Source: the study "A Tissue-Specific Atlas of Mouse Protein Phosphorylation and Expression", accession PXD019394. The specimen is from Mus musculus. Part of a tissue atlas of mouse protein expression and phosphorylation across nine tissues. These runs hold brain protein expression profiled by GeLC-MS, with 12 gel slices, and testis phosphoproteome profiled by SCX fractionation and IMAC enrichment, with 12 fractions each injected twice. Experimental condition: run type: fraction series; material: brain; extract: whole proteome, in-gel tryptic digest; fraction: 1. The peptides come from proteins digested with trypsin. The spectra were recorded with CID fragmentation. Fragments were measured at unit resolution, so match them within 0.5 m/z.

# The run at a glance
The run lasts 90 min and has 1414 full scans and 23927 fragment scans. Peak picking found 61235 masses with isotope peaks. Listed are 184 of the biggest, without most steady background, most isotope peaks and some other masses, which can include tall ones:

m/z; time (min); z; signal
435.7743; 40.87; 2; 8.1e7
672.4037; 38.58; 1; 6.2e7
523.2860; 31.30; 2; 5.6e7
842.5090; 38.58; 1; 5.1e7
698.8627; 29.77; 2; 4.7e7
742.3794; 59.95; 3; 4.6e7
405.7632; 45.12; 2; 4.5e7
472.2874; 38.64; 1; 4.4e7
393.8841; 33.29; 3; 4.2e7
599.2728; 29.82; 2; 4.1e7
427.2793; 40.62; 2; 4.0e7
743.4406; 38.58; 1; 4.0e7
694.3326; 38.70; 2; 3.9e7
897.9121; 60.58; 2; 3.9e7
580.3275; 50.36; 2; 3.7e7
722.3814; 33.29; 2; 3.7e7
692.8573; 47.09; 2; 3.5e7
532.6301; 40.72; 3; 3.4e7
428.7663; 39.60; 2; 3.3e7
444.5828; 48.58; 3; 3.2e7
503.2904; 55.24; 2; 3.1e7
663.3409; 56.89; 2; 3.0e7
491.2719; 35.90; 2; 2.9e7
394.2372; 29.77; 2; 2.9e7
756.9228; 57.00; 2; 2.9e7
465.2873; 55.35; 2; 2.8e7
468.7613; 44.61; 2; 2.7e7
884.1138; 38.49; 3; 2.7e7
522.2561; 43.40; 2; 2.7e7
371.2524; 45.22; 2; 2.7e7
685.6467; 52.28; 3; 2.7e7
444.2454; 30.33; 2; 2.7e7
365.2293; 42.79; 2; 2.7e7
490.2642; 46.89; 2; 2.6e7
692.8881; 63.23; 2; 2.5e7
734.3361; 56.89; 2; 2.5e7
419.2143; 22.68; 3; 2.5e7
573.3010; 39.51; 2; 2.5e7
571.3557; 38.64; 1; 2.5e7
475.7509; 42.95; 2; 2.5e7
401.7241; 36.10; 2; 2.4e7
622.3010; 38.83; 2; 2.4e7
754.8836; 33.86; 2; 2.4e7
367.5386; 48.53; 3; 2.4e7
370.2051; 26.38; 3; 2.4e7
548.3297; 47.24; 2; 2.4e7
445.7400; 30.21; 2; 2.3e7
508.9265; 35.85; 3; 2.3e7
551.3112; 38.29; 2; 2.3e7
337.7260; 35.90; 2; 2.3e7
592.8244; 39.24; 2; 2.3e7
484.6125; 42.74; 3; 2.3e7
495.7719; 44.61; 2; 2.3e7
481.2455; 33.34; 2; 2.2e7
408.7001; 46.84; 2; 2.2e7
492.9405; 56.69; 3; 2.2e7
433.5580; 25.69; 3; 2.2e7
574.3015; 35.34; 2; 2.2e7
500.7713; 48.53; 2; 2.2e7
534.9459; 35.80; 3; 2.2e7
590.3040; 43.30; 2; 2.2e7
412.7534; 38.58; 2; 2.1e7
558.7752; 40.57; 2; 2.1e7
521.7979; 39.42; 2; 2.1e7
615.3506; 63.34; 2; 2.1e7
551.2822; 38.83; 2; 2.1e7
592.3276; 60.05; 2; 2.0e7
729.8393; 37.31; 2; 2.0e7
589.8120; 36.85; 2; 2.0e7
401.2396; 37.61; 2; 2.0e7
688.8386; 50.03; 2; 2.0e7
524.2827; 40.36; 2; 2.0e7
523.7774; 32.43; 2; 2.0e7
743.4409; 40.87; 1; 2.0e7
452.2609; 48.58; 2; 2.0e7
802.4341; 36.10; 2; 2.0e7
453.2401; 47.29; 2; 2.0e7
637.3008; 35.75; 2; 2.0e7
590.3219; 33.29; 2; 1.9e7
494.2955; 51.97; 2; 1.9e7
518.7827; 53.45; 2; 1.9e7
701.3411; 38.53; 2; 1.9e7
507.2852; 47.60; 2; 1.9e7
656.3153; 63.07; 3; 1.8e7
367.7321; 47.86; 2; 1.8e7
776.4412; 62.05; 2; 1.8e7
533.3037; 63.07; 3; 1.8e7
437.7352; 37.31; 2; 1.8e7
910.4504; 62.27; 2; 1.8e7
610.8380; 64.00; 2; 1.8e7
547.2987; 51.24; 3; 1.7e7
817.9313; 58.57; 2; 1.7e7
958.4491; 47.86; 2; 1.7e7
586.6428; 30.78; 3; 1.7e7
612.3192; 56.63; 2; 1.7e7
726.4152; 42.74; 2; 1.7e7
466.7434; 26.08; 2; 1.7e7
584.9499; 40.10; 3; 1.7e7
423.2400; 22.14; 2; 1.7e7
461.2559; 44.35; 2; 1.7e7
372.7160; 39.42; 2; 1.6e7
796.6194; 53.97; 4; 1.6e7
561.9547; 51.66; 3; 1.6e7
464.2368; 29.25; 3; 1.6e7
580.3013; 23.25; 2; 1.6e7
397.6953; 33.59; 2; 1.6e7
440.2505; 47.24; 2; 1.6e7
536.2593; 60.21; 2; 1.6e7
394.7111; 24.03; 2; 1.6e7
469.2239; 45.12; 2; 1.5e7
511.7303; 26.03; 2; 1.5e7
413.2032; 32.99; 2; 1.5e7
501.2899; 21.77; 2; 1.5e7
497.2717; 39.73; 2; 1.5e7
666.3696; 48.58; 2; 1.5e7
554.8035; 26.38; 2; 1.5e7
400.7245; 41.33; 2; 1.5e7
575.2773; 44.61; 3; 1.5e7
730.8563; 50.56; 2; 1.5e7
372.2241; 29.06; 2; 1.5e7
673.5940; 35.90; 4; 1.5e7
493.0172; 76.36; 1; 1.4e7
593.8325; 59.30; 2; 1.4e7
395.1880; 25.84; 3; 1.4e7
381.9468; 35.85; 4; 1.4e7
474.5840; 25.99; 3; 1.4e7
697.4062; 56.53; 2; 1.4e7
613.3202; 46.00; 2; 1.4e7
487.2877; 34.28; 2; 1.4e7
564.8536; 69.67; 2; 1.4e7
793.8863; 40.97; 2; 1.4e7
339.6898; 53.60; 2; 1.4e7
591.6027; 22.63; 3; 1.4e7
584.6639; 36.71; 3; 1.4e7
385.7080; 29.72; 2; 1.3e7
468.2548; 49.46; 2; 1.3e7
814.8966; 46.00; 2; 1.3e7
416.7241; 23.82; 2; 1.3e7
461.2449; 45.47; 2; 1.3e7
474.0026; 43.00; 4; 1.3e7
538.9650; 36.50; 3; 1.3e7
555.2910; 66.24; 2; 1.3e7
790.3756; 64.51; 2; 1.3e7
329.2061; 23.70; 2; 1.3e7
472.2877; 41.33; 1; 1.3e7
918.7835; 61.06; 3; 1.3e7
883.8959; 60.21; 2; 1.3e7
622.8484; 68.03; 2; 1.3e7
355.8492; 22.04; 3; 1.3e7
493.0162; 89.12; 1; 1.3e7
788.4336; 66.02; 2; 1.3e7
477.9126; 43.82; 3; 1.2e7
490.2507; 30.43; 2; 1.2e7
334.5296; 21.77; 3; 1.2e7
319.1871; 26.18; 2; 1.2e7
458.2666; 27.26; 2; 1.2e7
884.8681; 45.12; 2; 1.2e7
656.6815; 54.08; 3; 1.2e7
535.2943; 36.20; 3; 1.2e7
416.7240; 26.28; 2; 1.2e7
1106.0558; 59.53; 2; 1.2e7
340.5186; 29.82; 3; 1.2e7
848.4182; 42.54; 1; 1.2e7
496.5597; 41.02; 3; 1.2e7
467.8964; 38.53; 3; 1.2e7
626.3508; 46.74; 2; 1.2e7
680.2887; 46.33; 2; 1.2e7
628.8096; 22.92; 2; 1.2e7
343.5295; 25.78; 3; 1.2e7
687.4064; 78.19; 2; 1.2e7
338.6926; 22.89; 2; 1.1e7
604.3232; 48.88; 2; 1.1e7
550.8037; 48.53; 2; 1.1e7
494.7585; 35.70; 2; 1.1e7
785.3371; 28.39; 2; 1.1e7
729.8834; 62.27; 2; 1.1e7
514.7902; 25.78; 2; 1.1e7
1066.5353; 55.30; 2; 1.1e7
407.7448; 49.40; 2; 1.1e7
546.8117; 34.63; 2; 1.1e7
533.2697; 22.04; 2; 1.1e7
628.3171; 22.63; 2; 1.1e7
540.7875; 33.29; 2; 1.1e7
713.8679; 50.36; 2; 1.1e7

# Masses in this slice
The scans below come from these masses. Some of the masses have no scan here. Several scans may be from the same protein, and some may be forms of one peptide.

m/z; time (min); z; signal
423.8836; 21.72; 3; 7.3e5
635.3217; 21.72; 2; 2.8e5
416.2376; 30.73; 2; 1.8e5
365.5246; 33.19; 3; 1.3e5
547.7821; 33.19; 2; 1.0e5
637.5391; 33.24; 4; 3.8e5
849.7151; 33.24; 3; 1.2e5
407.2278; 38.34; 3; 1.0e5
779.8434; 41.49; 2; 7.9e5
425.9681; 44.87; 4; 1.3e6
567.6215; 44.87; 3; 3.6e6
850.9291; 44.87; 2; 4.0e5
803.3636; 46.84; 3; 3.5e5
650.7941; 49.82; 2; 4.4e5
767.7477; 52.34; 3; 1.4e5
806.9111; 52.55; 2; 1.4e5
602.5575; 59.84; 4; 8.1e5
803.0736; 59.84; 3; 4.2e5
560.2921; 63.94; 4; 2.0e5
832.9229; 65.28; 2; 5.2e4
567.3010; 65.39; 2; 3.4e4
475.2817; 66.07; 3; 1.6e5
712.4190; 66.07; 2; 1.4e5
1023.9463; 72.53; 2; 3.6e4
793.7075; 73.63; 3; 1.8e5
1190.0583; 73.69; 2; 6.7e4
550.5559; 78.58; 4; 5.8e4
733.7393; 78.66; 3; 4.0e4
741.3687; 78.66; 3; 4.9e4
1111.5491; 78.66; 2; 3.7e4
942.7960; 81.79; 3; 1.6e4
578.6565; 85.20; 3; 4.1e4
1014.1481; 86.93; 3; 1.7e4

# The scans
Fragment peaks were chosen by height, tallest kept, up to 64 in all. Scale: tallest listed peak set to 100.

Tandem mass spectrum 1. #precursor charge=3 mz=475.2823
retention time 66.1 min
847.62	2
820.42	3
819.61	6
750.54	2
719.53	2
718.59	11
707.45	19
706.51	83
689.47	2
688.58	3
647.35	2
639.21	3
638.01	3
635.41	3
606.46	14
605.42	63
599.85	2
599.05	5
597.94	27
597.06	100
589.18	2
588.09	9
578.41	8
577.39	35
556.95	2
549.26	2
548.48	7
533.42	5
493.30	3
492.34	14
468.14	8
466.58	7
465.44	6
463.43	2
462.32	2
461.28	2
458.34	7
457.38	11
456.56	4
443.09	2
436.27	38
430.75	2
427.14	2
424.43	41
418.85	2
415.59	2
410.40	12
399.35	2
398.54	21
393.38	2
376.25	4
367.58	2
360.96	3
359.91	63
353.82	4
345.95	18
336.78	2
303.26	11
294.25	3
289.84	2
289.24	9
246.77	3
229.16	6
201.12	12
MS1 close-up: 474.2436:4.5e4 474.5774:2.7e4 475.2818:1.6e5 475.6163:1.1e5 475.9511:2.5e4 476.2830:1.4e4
Top candidate: HILQLIEPSVFK 99%
Protein: Ryanodine receptor 2 (Ryr2, E9Q401)
Peak annotations:
m/z 294.25: y2
m/z 393.38: y3
m/z 577.39: y5
m/z 289.24: y5^2
m/z 706.51: y6
m/z 353.82: y6^2
m/z 410.40: y7^2
m/z 492.34: b4
m/z 246.77: b4^2
m/z 605.42: b5
m/z 303.26: b5^2
m/z 718.59: b6
m/z 359.91: b6^2
m/z 847.62: b7
m/z 424.43: b7^2
m/z 376.25: y3-NH3
m/z 493.30: b4+i
m/z 606.46: b5+i
m/z 707.45: y6+i
m/z 719.53: b6+i

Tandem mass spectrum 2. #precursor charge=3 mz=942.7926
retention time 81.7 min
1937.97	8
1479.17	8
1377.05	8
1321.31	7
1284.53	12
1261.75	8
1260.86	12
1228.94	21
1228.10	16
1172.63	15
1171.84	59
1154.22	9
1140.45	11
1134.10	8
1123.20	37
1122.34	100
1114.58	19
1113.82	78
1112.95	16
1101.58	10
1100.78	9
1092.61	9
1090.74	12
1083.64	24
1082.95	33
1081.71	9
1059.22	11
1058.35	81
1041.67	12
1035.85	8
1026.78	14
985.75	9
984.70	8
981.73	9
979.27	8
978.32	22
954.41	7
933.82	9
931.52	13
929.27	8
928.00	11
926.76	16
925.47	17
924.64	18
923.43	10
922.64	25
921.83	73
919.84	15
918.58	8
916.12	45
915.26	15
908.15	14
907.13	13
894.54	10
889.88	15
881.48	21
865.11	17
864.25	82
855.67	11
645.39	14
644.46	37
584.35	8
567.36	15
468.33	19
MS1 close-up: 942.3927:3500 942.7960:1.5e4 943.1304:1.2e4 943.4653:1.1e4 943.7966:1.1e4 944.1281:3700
Top candidate: QGWLVQC[+57.0215]LDPLQFM[+15.9949]SLHIPEENR 99%
Protein: Ryanodine receptor 2 (Ryr2, E9Q401)
Peak annotations:
m/z 644.46: y5
m/z 894.54: y7
m/z 864.25: y14^2
m/z 921.83: y15^2
m/z 978.32: y16^2
m/z 1058.35: y17^2
m/z 1122.34: y18^2
m/z 1171.84: y19^2
m/z 1228.10: y20^2
m/z 1321.31: y21^2
m/z 881.48: y21^3
m/z 584.35: b5
m/z 1035.85: b17^2
m/z 1140.45: b19^2
m/z 1937.97: y16-NH3
m/z 468.33: b4-NH3
m/z 567.36: b5-NH3
m/z 1026.78: b17-H2O^2
m/z 1082.95: b18-H2O^2
m/z 1260.86: b21-H2O^2
m/z 645.39: y5+i

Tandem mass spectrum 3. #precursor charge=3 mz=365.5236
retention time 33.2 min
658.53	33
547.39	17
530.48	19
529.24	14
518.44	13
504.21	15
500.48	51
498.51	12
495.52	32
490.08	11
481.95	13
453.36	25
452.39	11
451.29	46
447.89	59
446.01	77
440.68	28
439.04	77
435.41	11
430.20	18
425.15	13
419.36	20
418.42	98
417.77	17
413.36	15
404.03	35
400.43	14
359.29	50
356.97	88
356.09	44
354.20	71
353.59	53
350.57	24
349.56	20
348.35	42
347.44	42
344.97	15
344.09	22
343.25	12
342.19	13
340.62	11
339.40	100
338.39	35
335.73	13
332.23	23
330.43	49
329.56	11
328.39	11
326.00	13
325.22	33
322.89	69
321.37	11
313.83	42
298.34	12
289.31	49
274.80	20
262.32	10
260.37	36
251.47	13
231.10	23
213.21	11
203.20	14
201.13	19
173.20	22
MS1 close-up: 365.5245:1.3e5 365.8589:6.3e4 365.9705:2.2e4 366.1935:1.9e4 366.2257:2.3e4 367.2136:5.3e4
Top candidate: SLHIPEENR 99%
Protein: Ryanodine receptor 2 (Ryr2, E9Q401)
Peak annotations:
m/z 289.31: y2
m/z 418.42: y3
m/z 547.39: y4
m/z 322.89: y5^2
m/z 447.89: y7^2
m/z 201.13: b2
m/z 338.39: b3
m/z 451.29: b4
m/z 339.40: b6^2
m/z 404.03: b7^2
m/z 173.20: a2
m/z 419.36: y3+i
m/z 452.39: b4+i

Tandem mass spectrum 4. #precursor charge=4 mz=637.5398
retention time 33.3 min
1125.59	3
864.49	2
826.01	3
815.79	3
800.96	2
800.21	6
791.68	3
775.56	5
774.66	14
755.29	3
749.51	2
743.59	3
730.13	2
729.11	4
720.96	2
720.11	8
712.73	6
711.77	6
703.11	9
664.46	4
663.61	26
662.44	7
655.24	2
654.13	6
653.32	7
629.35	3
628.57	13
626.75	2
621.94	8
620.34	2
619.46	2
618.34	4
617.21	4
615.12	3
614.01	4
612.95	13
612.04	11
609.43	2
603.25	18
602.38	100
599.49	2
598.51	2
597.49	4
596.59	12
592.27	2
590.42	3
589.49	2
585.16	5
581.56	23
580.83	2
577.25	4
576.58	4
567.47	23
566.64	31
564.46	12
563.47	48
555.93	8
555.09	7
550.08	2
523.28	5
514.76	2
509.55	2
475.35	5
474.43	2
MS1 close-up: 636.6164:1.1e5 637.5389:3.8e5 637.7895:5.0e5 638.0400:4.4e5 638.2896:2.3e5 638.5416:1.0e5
Top candidate: LLHGHM[+15.9949]DEC[+57.0215]LTVPSGEHGEEQR 99%
Protein: Ryanodine receptor 2 (Ryr2, E9Q401)
Peak annotations:
m/z 618.34: y5
m/z 755.29: y6
m/z 1125.59: y10
m/z 563.47: y10^2
m/z 612.95: y11^2
m/z 663.61: y12^2
m/z 864.49: y15^2
m/z 774.66: y20^3
m/z 612.04: b10^2
m/z 703.11: b12-H2O^2

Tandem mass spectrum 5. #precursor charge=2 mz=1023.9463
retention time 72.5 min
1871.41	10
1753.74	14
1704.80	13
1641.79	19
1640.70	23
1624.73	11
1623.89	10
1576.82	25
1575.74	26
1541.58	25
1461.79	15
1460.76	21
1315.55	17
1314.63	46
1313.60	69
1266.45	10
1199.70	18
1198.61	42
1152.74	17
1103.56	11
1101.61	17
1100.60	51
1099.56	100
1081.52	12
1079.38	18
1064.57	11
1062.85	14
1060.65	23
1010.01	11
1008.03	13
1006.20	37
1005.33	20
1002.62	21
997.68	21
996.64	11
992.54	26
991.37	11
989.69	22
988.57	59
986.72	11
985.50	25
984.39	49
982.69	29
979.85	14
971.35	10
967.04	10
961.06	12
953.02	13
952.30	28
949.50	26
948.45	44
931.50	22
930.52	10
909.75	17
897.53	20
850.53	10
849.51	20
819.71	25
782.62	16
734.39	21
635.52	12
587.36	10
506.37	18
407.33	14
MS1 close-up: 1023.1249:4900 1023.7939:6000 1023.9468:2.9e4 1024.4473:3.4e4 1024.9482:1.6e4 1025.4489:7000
Top candidate: NDLEDFDVDSDFEVLM[+15.9949]K 99%
Protein: Ryanodine receptor 2 (Ryr2, E9Q401)
Peak annotations:
m/z 407.33: y3
m/z 506.37: y4
m/z 635.52: y5
m/z 897.53: y7
m/z 984.39: y8
m/z 1099.56: y9
m/z 1198.61: y10
m/z 1313.60: y11
m/z 1460.76: y12
m/z 1575.74: y13
m/z 1704.80: y14
m/z 909.75: y15^2
m/z 967.04: y16^2
m/z 587.36: b5
m/z 734.39: b6
m/z 849.51: b7
m/z 948.45: b8
m/z 1541.58: b13
m/z 1640.70: b14
m/z 1753.74: b15
m/z 1081.52: y9-H2O
m/z 930.52: b8-H2O
m/z 931.50: b8-NH3
m/z 850.53: b7+i
m/z 949.50: b8+i
m/z 985.50: y8+i
m/z 1100.60: y9+i
m/z 1199.70: y10+i
m/z 1314.63: y11+i
m/z 1461.79: y12+i
m/z 1576.82: y13+i
m/z 1641.79: b14+i

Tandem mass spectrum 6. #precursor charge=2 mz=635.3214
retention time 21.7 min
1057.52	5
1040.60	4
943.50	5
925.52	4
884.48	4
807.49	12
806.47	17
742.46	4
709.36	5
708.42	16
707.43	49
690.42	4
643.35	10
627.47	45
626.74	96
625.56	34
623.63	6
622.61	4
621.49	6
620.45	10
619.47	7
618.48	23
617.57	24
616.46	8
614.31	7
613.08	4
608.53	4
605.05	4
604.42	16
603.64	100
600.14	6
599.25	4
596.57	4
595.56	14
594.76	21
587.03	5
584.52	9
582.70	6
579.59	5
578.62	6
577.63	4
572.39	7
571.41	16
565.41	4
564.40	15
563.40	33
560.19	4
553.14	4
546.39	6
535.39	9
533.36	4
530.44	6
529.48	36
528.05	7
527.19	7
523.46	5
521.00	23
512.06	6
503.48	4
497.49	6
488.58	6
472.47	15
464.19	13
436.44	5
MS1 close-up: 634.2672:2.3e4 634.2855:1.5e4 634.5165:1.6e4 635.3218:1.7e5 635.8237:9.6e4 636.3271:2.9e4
Top candidate: LVNHVSSM[+15.9949]RPN 99%
Protein: Ryanodine receptor 2 (Ryr2, E9Q401)
Peak annotations:
m/z 533.36: y4
m/z 620.45: y5
m/z 707.43: y6
m/z 806.47: y7
m/z 943.50: y8
m/z 472.47: y8^2
m/z 1057.52: y9
m/z 529.48: y9^2
m/z 464.19: b4
m/z 563.40: b5
m/z 884.48: b8
m/z 1040.60: b9
m/z 690.42: y6-NH3
m/z 925.52: y8-H2O
m/z 546.39: b5-NH3
m/z 535.39: a5
m/z 626.74: precursor-H2O^2
m/z 564.40: b5+i
m/z 708.42: y6+i

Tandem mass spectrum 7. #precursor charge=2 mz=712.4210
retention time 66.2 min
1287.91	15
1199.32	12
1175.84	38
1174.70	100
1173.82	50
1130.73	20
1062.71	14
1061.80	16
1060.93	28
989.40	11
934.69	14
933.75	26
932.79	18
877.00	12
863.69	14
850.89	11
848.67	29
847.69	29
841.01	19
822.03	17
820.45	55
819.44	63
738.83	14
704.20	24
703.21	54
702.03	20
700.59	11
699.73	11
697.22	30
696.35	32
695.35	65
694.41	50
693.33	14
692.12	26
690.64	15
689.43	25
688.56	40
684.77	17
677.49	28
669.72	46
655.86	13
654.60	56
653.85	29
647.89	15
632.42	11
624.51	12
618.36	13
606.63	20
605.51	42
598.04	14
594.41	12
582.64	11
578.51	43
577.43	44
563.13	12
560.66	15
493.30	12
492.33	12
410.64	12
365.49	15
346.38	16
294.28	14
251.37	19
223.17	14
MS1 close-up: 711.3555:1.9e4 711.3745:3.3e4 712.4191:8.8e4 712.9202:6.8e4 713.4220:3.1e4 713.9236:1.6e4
Same neutral mass as scan 1, in a different charge state and at about the same time. Shared peaks include scan 1's b4, b5, b7, y2, y5 and y7^2.
Top candidate: HILQLIEPSVFK 99%
Protein: Ryanodine receptor 2 (Ryr2, E9Q401)
Peak annotations:
m/z 294.28: y2
m/z 577.43: y5
m/z 819.44: y7
m/z 410.64: y7^2
m/z 932.79: y8
m/z 1173.82: y10
m/z 251.37: b2
m/z 492.33: b4
m/z 605.51: b5
m/z 847.69: b7
m/z 1130.73: b10
m/z 346.38: b3-H2O
m/z 703.21: precursor-H2O^2
m/z 606.63: b5+i

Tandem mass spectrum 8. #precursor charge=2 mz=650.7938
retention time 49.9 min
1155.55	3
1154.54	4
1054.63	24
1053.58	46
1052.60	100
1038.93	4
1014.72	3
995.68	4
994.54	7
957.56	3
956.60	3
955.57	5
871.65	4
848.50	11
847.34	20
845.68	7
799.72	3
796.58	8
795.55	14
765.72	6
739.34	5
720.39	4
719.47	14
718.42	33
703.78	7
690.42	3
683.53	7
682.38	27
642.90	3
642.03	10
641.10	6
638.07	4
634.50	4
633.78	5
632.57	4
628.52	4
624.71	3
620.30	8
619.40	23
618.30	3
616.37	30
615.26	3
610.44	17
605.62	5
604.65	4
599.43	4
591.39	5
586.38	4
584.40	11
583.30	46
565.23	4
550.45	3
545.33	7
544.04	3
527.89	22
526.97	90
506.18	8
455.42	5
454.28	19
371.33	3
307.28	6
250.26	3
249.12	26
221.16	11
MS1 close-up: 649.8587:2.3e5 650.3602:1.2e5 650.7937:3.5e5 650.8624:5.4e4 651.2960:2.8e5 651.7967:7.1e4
Top candidate: [-17.0265]-QHPC[+57.0215]LVEFC[+57.0215]K 99%
Protein: Ryanodine receptor 2 (Ryr2, E9Q401)
Peak annotations:
m/z 307.28: y2
m/z 454.28: y3
m/z 583.30: y4
m/z 682.38: y5
m/z 795.55: y6
m/z 955.57: y7
m/z 1052.60: y8
m/z 526.97: y8^2
m/z 249.12: b2
m/z 506.18: b4
m/z 619.40: b5
m/z 718.42: b6
m/z 847.34: b7
m/z 994.54: b8
m/z 1154.54: b9
m/z 565.23: y4-H2O
m/z 221.16: a2
m/z 690.42: a6
m/z 642.03: precursor-H2O^2
m/z 455.42: y3+i
m/z 584.40: y4+i
m/z 620.30: b5+i
m/z 683.53: y5+i
m/z 719.47: b6+i
m/z 796.58: y6+i
m/z 848.50: b7+i
m/z 956.60: y7+i
m/z 995.68: b8+i
m/z 1053.58: y8+i
m/z 1155.55: b9+i

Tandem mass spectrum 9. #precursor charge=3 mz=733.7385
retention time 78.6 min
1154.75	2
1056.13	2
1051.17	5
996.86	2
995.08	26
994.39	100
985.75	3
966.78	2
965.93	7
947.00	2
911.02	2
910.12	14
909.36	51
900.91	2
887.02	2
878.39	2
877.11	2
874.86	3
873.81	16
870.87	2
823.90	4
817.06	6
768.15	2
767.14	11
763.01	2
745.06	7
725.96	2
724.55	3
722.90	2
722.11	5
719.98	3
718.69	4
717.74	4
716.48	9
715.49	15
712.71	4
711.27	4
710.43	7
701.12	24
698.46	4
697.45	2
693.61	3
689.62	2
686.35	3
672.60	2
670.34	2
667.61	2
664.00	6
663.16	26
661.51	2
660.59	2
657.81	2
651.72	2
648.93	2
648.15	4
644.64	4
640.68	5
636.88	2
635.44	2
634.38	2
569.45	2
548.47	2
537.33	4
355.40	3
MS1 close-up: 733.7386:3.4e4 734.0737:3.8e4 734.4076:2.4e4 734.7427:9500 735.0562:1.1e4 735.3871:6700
Top candidate: VLGIANVLFHLEQVEHPQR 99%
Protein: a variant or close relative of Ryanodine receptor 2 (Ryr2, E9Q401)
Peak annotations:
m/z 537.33: y4
m/z 636.88: y10^2
m/z 710.43: y11^2
m/z 767.14: y12^2
m/z 873.81: y14^2
m/z 909.36: y15^2
m/z 994.39: y17^2
m/z 663.16: y17^3
m/z 701.12: y18^3

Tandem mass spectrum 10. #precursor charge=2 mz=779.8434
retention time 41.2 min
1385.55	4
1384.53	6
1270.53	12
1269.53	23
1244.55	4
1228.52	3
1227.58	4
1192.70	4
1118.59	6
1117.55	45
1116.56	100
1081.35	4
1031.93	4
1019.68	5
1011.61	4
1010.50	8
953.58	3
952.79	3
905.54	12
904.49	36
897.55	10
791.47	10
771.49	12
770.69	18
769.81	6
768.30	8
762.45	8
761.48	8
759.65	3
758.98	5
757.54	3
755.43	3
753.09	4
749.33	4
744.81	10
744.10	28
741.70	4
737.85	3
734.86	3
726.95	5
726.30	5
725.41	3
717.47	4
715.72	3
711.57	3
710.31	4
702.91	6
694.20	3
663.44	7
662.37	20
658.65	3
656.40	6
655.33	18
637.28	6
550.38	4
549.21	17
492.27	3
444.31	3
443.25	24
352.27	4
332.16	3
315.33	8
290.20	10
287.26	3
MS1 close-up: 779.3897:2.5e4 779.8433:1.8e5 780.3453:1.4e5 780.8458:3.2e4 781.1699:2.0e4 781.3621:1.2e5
Top candidate: PGC[+57.0215]QPDLELGSDDR 99%
Protein: Ryanodine receptor 2 (Ryr2, E9Q401)
Peak annotations:
m/z 290.20: y2
m/z 492.27: y4
m/z 549.21: y5
m/z 662.37: y6
m/z 791.47: y7
m/z 904.49: y8
m/z 1116.56: y10
m/z 1244.55: y11
m/z 702.91: y12^2
m/z 443.25: b4
m/z 655.33: b6
m/z 768.30: b7
m/z 897.55: b8
m/z 1010.50: b9
m/z 1269.53: b12
m/z 1384.53: b13
m/z 1227.58: y11-NH3
m/z 637.28: b6-H2O
m/z 287.26: a3
m/z 770.69: precursor-H2O^2
m/z 444.31: b4+i
m/z 550.38: y5+i
m/z 656.40: b6+i
m/z 663.44: y6+i
m/z 905.54: y8+i
m/z 1011.61: b9+i
m/z 1117.55: y10+i
m/z 1228.52: y11-NH3+i
m/z 1270.53: b12+i
m/z 1385.55: b13+i

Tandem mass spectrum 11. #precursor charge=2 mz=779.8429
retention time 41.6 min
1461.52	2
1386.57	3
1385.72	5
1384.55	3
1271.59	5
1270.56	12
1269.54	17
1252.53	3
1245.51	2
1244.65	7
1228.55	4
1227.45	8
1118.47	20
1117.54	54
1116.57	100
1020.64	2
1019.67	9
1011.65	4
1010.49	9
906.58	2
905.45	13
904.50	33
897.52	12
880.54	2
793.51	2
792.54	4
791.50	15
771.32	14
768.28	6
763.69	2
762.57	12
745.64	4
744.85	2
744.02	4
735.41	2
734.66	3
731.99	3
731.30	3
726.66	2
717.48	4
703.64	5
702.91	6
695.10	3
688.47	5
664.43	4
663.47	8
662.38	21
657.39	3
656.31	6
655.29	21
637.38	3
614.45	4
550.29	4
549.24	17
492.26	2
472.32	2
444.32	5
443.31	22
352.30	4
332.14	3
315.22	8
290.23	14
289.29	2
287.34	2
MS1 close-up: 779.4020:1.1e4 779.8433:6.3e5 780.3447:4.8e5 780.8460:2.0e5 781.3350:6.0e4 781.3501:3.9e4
Same precursor as scan 10 and at about the same time. Recurring here: scan 10's y4, y5, y6, y7, y8, y10, y11 and y12^2.
Top candidate: PGC[+57.0215]QPDLELGSDDR 99%
Protein: Ryanodine receptor 2 (Ryr2, E9Q401)
Peak annotations:
m/z 290.23: y2
m/z 492.26: y4
m/z 549.24: y5
m/z 662.38: y6
m/z 791.50: y7
m/z 904.50: y8
m/z 1019.67: y9
m/z 1116.57: y10
m/z 1244.65: y11
m/z 702.91: y12^2
m/z 315.22: b3
m/z 443.31: b4
m/z 655.29: b6
m/z 768.28: b7
m/z 897.52: b8
m/z 1010.49: b9
m/z 1269.54: b12
m/z 1384.55: b13
m/z 637.38: b6-H2O
m/z 880.54: b8-NH3
m/z 1252.53: b12-NH3
m/z 444.32: b4+i
m/z 550.29: y5+i
m/z 656.31: b6+i
m/z 663.47: y6+i
m/z 792.54: y7+i
m/z 905.45: y8+i
m/z 1011.65: b9+i
m/z 1020.64: y9+i
m/z 1117.54: y10+i
m/z 1245.51: y11+i
m/z 1270.56: b12+i

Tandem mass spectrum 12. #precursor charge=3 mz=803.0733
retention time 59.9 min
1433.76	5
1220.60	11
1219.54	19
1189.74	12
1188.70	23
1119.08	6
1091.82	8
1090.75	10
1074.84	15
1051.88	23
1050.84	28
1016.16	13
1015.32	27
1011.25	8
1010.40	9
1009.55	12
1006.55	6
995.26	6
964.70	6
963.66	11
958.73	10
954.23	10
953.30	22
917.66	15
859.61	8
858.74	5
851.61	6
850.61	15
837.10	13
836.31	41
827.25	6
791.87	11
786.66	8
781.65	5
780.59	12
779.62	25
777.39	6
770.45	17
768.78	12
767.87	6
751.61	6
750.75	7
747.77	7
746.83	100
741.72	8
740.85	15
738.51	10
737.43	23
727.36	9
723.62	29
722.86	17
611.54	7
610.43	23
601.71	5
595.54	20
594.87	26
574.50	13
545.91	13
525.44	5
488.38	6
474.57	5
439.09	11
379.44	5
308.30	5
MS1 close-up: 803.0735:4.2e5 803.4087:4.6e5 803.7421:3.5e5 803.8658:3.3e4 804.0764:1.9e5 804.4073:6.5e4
Top candidate: VAHALC[+57.0215]SHVDEPQLLYAIENK 99%
Protein: Ryanodine receptor 2 (Ryr2, E9Q401)
Peak annotations:
m/z 574.50: y5
m/z 737.43: y6
m/z 850.61: y7
m/z 963.66: y8
m/z 1188.70: y10
m/z 594.87: y10^2
m/z 958.73: y16^2
m/z 1015.32: y17^2
m/z 1050.84: y18^2
m/z 1119.08: y19^2
m/z 746.83: y19^3
m/z 308.30: b3
m/z 379.44: b4
m/z 439.09: b8^2
m/z 488.38: b9^2
m/z 1090.75: b10
m/z 545.91: b10^2
m/z 1219.54: b11
m/z 610.43: b11^2
m/z 722.86: b13^2
m/z 779.62: b14^2
m/z 836.31: b15^2
m/z 917.66: b16^2
m/z 953.30: b17^2
m/z 1009.55: b18^2
m/z 770.45: b14-H2O^2 or y20^3
m/z 738.51: y6+i
m/z 851.61: y7+i
m/z 964.70: y8+i
m/z 1189.74: y10+i
m/z 1220.60: b11+i

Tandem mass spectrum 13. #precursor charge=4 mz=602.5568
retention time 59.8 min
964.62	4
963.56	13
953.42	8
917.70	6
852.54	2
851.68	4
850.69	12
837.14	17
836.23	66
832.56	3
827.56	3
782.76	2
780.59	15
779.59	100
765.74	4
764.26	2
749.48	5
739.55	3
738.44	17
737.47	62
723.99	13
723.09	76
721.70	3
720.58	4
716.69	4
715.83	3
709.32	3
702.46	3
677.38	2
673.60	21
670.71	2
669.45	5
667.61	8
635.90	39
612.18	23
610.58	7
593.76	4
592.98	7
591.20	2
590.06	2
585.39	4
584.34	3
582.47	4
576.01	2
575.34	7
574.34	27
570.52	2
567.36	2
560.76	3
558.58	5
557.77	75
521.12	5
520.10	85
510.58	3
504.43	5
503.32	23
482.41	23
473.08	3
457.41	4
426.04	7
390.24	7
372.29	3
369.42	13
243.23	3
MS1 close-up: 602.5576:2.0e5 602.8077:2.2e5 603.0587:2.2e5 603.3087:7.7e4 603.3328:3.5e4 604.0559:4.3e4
The same neutral mass as scan 12, at another charge and at about the same time. Shared peaks include scan 12's b13^2, b14^2, b15^2, b17^2, y5, y6, y7 and y8.
Top candidate: VAHALC[+57.0215]SHVDEPQLLYAIENK 99%
Protein: Ryanodine receptor 2 (Ryr2, E9Q401)
Peak annotations:
m/z 390.24: y3
m/z 503.32: y4
m/z 574.34: y5
m/z 737.47: y6
m/z 369.42: y6^2
m/z 850.69: y7
m/z 963.56: y8
m/z 723.09: b13^2
m/z 779.59: b14^2
m/z 520.10: b14^3
m/z 836.23: b15^2
m/z 557.77: b15^3
m/z 612.18: b16^3
m/z 953.42: b17^2
m/z 635.90: b17^3
m/z 673.60: b18^3
m/z 482.41: y8^2 or b13^3
m/z 504.43: y4+i
m/z 575.34: y5+i
m/z 738.44: y6+i
m/z 851.68: y7+i
m/z 964.62: y8+i

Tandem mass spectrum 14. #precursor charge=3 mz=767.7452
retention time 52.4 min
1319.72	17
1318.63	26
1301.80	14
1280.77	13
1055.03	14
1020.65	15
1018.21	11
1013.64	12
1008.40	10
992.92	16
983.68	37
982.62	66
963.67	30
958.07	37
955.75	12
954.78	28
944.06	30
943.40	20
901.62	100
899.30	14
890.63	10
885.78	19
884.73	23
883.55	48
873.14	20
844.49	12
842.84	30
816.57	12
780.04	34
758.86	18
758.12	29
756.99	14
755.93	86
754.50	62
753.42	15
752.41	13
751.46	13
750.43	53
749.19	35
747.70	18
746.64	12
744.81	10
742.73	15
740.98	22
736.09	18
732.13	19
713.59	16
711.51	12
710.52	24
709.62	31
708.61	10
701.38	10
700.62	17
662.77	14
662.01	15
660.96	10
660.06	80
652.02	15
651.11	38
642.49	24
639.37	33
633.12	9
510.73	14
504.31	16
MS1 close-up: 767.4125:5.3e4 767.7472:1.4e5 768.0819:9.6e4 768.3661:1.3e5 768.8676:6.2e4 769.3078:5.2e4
Top candidate: RLPQFLQVPSNHEHIEVTR as its M+1 isotope 60%; RLPQFLQ[+0.9840]VPSNHEHIEVTR 20%; RLPQFLQVPSN[+0.9840]HEHIEVTR 10%; something unlisted 10%
Protein: Ryanodine receptor 2 (Ryr2, E9Q401)
Peak annotations under the best match:
m/z 504.31: y4
m/z 754.50: y6
m/z 1020.65: y8
m/z 1318.63: y11
m/z 660.06: y11^2
m/z 642.49: b5
m/z 982.62: b8
m/z 1280.77: b11
m/z 842.84: b14^2
m/z 899.30: b15^2
m/z 963.67: b16^2
m/z 700.62: b12-H2O^2 or y12-H2O^2
m/z 709.62: y12^2 or b12^2
m/z 883.55: y7 or b7
m/z 983.68: b8+i
m/z 1319.72: y11+i

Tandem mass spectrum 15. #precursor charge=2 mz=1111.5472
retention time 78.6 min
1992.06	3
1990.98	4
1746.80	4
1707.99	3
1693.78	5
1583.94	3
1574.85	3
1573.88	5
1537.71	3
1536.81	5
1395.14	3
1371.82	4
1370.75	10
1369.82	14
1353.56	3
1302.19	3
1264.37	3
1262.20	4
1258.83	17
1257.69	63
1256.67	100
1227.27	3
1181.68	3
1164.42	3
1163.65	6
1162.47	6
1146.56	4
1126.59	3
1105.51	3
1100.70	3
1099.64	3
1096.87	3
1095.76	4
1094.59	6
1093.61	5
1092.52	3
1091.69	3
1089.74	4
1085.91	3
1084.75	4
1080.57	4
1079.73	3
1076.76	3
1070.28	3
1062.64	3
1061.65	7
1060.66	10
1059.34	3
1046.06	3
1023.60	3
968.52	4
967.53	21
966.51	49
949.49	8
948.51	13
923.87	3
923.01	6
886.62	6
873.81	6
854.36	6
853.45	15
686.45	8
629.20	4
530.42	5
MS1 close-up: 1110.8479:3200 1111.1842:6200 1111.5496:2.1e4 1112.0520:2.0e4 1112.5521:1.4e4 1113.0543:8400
Top candidate: DFDVGDGFIPVC[+71.0371]SLGVAQVGR 90%
Protein: Ryanodine receptor 2 (Ryr2, E9Q401)
Peak annotations:
m/z 530.42: y5
m/z 686.45: y7
m/z 886.62: y9
m/z 1060.66: y10
m/z 1256.67: y12
m/z 1369.82: y13
m/z 1573.88: y15
m/z 853.45: b8
m/z 966.51: b9
m/z 1536.81: b14
m/z 1990.98: b19
m/z 948.51: b9-H2O
m/z 854.36: b8+i
m/z 949.49: b9-H2O+i
m/z 967.53: b9+i
m/z 1061.65: y10+i
m/z 1257.69: y12+i
m/z 1370.75: y13+i
m/z 1537.71: b14+i
m/z 1574.85: y15+i
m/z 1992.06: b19+i

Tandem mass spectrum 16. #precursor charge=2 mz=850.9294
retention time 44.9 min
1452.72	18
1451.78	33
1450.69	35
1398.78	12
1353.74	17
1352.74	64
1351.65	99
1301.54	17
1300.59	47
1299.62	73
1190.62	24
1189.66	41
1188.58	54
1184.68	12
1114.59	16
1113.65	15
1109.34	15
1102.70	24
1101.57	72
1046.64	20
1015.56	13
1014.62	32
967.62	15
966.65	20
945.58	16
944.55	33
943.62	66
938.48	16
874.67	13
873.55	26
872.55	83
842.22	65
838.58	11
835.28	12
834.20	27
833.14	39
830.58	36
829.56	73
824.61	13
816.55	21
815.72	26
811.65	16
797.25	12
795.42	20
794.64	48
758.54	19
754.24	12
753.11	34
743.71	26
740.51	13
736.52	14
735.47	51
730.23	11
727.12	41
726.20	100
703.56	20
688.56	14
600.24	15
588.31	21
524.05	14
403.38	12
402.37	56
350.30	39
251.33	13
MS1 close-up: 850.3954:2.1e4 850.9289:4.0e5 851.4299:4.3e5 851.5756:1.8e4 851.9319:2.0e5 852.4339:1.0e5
Top candidate: LHVYSSAAHFADVAGR 99%
Protein: Ryanodine receptor 2 (Ryr2, E9Q401)
Peak annotations:
m/z 402.37: y4
m/z 588.31: y6
m/z 735.47: y7
m/z 872.55: y8
m/z 943.62: y9
m/z 1014.62: y10
m/z 1101.57: y11
m/z 1188.58: y12
m/z 1351.65: y13
m/z 1450.69: y14
m/z 726.20: y14^2
m/z 794.64: y15^2
m/z 251.33: b2
m/z 350.30: b3
m/z 600.24: b5
m/z 758.54: b7
m/z 829.56: b8
m/z 966.65: b9
m/z 1113.65: b10
m/z 1184.68: b11
m/z 1299.62: b12
m/z 1398.78: b13
m/z 740.51: b7-H2O
m/z 842.22: precursor-H2O^2
m/z 403.38: y4+i
m/z 736.52: y7+i
m/z 830.58: b8+i
m/z 873.55: y8+i
m/z 944.55: y9+i
m/z 967.62: b9+i
m/z 1015.56: y10+i
m/z 1102.70: y11+i
m/z 1189.66: y12+i
m/z 1300.59: b12+i
m/z 1352.74: y13+i
m/z 1451.78: y14+i

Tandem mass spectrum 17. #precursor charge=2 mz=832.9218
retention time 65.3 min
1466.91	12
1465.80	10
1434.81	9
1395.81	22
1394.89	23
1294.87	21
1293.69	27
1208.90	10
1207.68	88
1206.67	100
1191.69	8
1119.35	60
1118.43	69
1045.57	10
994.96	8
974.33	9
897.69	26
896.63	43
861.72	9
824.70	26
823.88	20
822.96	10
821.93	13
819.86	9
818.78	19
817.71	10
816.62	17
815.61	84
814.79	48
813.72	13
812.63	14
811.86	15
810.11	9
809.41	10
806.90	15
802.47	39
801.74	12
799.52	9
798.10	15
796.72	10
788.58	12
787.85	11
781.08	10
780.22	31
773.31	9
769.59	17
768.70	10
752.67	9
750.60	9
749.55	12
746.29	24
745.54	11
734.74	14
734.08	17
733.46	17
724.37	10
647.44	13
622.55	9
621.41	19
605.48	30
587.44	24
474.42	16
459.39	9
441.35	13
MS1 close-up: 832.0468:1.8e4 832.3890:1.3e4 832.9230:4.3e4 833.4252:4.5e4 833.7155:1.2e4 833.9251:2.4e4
Top candidate: AQATSPNVFQFELGR 99%
Protein: Ryanodine receptor 2 (Ryr2, E9Q401)
Peak annotations:
m/z 474.42: y4
m/z 621.41: y5
m/z 749.55: y6
m/z 896.63: y7
m/z 1206.67: y10
m/z 1293.69: y11
m/z 647.44: y11^2
m/z 1394.89: y12
m/z 1465.80: y13
m/z 733.46: y13^2
m/z 459.39: b5
m/z 769.59: b8
m/z 1191.69: b11
m/z 441.35: b5-H2O
m/z 823.88: precursor-H2O^2
m/z 622.55: y5+i
m/z 897.69: y7+i
m/z 1207.68: y10+i
m/z 1294.87: y11+i
m/z 1395.81: y12+i

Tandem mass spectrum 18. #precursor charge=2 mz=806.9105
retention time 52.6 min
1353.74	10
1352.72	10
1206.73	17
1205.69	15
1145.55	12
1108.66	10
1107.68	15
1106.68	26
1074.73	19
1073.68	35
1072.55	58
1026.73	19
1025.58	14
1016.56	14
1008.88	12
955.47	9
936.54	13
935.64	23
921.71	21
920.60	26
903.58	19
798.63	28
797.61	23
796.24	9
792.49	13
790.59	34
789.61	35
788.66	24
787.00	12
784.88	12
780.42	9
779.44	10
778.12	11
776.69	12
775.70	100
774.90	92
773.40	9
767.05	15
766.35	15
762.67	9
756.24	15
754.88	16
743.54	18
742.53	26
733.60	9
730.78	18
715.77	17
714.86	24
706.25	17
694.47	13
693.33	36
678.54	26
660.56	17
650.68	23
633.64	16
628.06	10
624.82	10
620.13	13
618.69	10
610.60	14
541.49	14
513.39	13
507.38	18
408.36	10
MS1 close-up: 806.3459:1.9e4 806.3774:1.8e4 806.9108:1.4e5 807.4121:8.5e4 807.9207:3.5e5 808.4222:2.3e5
Top candidate: LAENIHELWVM[+15.9949]NK 99%
Protein: Ryanodine receptor 2 (Ryr2, E9Q401)
Peak annotations:
m/z 408.36: y3
m/z 507.38: y4
m/z 693.33: y5
m/z 935.64: y7
m/z 1072.55: y8
m/z 541.49: b5
m/z 678.54: b6
m/z 920.60: b8
m/z 1106.68: b9
m/z 1205.69: b10
m/z 1352.72: b11
m/z 903.58: b8-NH3
m/z 513.39: a5
m/z 789.61: b7-H2O or y6-NH3
m/z 694.47: y5+i
m/z 936.54: y7+i
m/z 1073.68: y8+i
m/z 1107.68: b9+i
m/z 1353.74: b11+i

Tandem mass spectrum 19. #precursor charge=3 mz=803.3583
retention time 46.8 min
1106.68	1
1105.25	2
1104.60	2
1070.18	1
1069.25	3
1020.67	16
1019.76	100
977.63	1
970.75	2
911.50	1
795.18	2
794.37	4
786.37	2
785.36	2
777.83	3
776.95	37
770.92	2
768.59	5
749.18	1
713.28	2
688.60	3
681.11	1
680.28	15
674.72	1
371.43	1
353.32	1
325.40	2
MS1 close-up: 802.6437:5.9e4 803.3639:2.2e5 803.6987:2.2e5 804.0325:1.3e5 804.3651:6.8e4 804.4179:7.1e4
Top candidate: EAAVPEEEGGT[+79.9663]PEKEISIEDAK 40%; EAAVPEEEGGTPEKEIS[+79.9663]IEDAK 35%; something unlisted 25%
Protein: Ryanodine receptor 2 (Ryr2, E9Q401), if the peptide is right
Peak annotations under the best match:
m/z 776.95: y14^2
m/z 1019.76: y18^2
m/z 1069.25: y19^2
m/z 688.60: b13^2

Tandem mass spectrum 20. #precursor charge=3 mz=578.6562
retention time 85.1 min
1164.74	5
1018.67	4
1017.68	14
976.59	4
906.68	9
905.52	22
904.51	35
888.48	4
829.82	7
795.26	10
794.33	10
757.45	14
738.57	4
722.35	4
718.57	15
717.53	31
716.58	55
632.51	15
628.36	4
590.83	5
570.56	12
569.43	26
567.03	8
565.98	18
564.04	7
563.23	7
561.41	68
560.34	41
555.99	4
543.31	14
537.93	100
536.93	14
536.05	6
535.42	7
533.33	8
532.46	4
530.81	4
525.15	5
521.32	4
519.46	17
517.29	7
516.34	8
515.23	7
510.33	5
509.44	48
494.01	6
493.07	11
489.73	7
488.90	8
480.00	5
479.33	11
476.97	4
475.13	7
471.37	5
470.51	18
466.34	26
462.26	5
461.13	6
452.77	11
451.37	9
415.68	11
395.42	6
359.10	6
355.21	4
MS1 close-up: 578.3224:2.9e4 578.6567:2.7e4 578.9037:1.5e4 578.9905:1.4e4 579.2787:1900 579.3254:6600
Top candidate: DPVGGTTEFLFVPLIK as its M+1 isotope 90%
Protein: Ryanodine receptor 2 (Ryr2, E9Q401)
Peak annotations:
m/z 470.51: y4
m/z 569.43: y5
m/z 716.58: y6
m/z 415.68: y7^2
m/z 488.90: y8^2
m/z 628.36: b7
m/z 757.45: b8
m/z 904.51: b9
m/z 452.77: b9^2
m/z 1017.68: b10
m/z 509.44: b10^2
m/z 1164.74: b11
m/z 632.51: b12^2
m/z 794.33: b15^2
m/z 471.37: y4+i
m/z 570.56: y5+i
m/z 717.53: y6+i
m/z 905.52: b9+i
m/z 1018.67: b10+i

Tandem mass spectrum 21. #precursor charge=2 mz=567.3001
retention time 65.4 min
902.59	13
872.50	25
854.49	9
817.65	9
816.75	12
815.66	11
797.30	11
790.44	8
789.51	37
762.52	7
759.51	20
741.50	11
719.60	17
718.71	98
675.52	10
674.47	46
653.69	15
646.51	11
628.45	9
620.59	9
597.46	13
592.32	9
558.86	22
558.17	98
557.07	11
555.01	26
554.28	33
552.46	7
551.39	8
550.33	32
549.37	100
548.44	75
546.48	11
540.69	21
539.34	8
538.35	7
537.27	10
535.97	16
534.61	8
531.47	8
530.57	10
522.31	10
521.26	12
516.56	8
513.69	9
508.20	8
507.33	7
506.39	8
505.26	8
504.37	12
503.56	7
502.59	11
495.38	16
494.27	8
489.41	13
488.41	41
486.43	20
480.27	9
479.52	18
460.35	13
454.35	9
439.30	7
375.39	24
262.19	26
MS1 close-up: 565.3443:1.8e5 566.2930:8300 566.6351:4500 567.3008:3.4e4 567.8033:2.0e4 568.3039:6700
Top candidate: SGSLDWLISR 99%
Protein: Ryanodine receptor 2 (Ryr2, E9Q401)
Peak annotations:
m/z 262.19: y2
m/z 375.39: y3
m/z 488.41: y4
m/z 674.47: y5
m/z 789.51: y6
m/z 902.59: y7
m/z 495.38: y8^2
m/z 460.35: b5
m/z 759.51: b7
m/z 872.50: b8
m/z 628.45: b6-H2O
m/z 741.50: b7-H2O
m/z 854.49: b8-H2O
m/z 558.17: precursor-H2O^2
m/z 489.41: y4+i
m/z 675.52: y5+i
m/z 790.44: y6+i

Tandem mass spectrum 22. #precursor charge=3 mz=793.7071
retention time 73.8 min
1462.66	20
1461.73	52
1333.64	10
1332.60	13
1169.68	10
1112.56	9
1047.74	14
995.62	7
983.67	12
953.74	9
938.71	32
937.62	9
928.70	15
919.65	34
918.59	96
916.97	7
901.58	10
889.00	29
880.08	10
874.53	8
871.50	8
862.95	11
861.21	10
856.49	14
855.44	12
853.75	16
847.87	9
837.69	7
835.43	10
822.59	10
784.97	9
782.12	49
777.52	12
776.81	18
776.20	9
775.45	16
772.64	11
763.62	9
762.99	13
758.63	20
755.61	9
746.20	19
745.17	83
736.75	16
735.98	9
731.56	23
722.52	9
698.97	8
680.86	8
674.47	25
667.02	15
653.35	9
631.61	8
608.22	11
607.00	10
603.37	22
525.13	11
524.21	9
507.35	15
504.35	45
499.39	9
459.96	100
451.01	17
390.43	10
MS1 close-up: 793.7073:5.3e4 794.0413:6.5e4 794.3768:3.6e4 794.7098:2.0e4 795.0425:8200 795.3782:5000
Top candidate: YFTIC[+57.0215]GLQEGYEPFAVNTNR 99%
Protein: Ryanodine receptor 2 (Ryr2, E9Q401)
Peak annotations:
m/z 390.43: y3
m/z 504.35: y4
m/z 603.37: y5
m/z 674.47: y6
m/z 918.59: y8
m/z 459.96: y8^2
m/z 1047.74: y9
m/z 698.97: y12^2
m/z 762.99: y13^2
m/z 847.87: y15^2
m/z 855.44: b7
m/z 983.67: b8
m/z 1112.56: b9
m/z 1169.68: b10
m/z 1332.60: b11
m/z 667.02: b11^2
m/z 1461.73: b12
m/z 731.56: b12^2
m/z 853.75: b14^2
m/z 889.00: b15^2
m/z 938.71: b16^2
m/z 995.62: b17^2
m/z 901.58: y8-NH3
m/z 507.35: b4-H2O
m/z 722.52: b12-H2O^2
m/z 880.08: b15-H2O^2
m/z 919.65: y8+i
m/z 1333.64: b11+i
m/z 1462.66: b12+i

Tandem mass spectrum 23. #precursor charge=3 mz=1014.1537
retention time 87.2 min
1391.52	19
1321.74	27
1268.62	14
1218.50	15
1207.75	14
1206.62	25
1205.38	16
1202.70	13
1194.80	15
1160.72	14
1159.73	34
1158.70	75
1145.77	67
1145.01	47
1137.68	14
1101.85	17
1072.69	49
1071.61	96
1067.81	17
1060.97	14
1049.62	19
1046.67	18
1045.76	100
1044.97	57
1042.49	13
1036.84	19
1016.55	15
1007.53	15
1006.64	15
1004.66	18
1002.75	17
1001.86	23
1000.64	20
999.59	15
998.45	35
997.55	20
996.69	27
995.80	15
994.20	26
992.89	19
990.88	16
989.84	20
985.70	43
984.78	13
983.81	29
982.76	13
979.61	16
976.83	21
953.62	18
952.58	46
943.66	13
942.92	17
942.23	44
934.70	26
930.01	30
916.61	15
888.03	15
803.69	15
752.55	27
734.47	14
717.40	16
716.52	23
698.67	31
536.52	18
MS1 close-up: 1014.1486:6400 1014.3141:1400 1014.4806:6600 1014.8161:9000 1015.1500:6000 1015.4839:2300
Top candidate: FSSPSFVSISNDC[+57.0215]YQYSPEFPLDILK 90%
Protein: Ryanodine receptor 2 (Ryr2, E9Q401)
Peak annotations:
m/z 698.67: y6
m/z 1071.61: y9
m/z 536.52: y9^2
m/z 1158.70: y10
m/z 1321.74: y11
m/z 1001.86: y16^2
m/z 1044.97: y17^2
m/z 1101.85: y18^2
m/z 1145.01: y19^2
m/z 1194.80: y20^2
m/z 752.55: b7
m/z 952.58: b9
m/z 942.23: b16^2
m/z 985.70: b17^2
m/z 1391.52: b24^2
m/z 734.47: b7-H2O
m/z 953.62: b9+i
m/z 1072.69: y9+i
m/z 1159.73: y10+i

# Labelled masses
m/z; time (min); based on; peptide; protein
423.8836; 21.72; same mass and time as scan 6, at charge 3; LVNHVSSM[+15.9949]RPN; Ryr2
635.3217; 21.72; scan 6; LVNHVSSM[+15.9949]RPN; Ryr2
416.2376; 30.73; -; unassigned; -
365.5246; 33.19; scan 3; SLHIPEENR; Ryr2
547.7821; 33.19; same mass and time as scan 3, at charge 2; SLHIPEENR; Ryr2
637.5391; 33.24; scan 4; LLHGHM[+15.9949]DEC[+57.0215]LTVPSGEHGEEQR; Ryr2
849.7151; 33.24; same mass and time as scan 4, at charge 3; LLHGHM[+15.9949]DEC[+57.0215]LTVPSGEHGEEQR; Ryr2
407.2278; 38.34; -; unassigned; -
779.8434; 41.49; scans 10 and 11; PGC[+57.0215]QPDLELGSDDR; Ryr2
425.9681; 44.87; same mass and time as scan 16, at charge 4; LHVYSSAAHFADVAGR; Ryr2
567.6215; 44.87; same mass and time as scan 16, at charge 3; LHVYSSAAHFADVAGR; Ryr2
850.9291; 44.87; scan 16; LHVYSSAAHFADVAGR; Ryr2
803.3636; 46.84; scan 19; EAAVPEEEGGT[+79.9663]PEKEISIEDAK (only a guess); Ryr2, if the peptide is right
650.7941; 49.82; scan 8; [-17.0265]-QHPC[+57.0215]LVEFC[+57.0215]K; Ryr2
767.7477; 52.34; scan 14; RLPQFLQVPSNHEHIEVTR as its M+1 isotope (modification uncertain); Ryr2
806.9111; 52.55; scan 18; LAENIHELWVM[+15.9949]NK; Ryr2
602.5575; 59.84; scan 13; VAHALC[+57.0215]SHVDEPQLLYAIENK; Ryr2
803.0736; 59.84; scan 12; VAHALC[+57.0215]SHVDEPQLLYAIENK; Ryr2
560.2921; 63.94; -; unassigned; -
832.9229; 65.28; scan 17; AQATSPNVFQFELGR; Ryr2
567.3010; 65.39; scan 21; SGSLDWLISR; Ryr2
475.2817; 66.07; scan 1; HILQLIEPSVFK; Ryr2
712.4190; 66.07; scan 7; HILQLIEPSVFK; Ryr2
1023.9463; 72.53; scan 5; NDLEDFDVDSDFEVLM[+15.9949]K; Ryr2
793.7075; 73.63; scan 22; YFTIC[+57.0215]GLQEGYEPFAVNTNR; Ryr2
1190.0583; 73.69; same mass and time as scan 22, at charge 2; YFTIC[+57.0215]GLQEGYEPFAVNTNR; Ryr2
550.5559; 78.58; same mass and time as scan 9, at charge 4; VLGIANVLFHLEQVEHPQR; a variant or close relative of Ryr2
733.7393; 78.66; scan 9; VLGIANVLFHLEQVEHPQR; a variant or close relative of Ryr2
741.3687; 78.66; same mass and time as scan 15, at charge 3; DFDVGDGFIPVC[+71.0371]SLGVAQVGR; Ryr2
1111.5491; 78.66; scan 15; DFDVGDGFIPVC[+71.0371]SLGVAQVGR; Ryr2
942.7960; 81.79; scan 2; QGWLVQC[+57.0215]LDPLQFM[+15.9949]SLHIPEENR; Ryr2
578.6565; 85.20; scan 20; DPVGGTTEFLFVPLIK as its M+1 isotope; Ryr2
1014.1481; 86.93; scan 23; FSSPSFVSISNDC[+57.0215]YQYSPEFPLDILK; Ryr2

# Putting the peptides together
- Scans 1, 2, 3, 4, 5, 6, 7, 8, 9, 10, 11, 12, 13, 14, 15, 16, 17, 18, 20, 21, 22 and 23: 19 peptides of Ryanodine receptor 2 (Ryr2, E9Q401) or of its close relatives. Scan 19 may belong here too.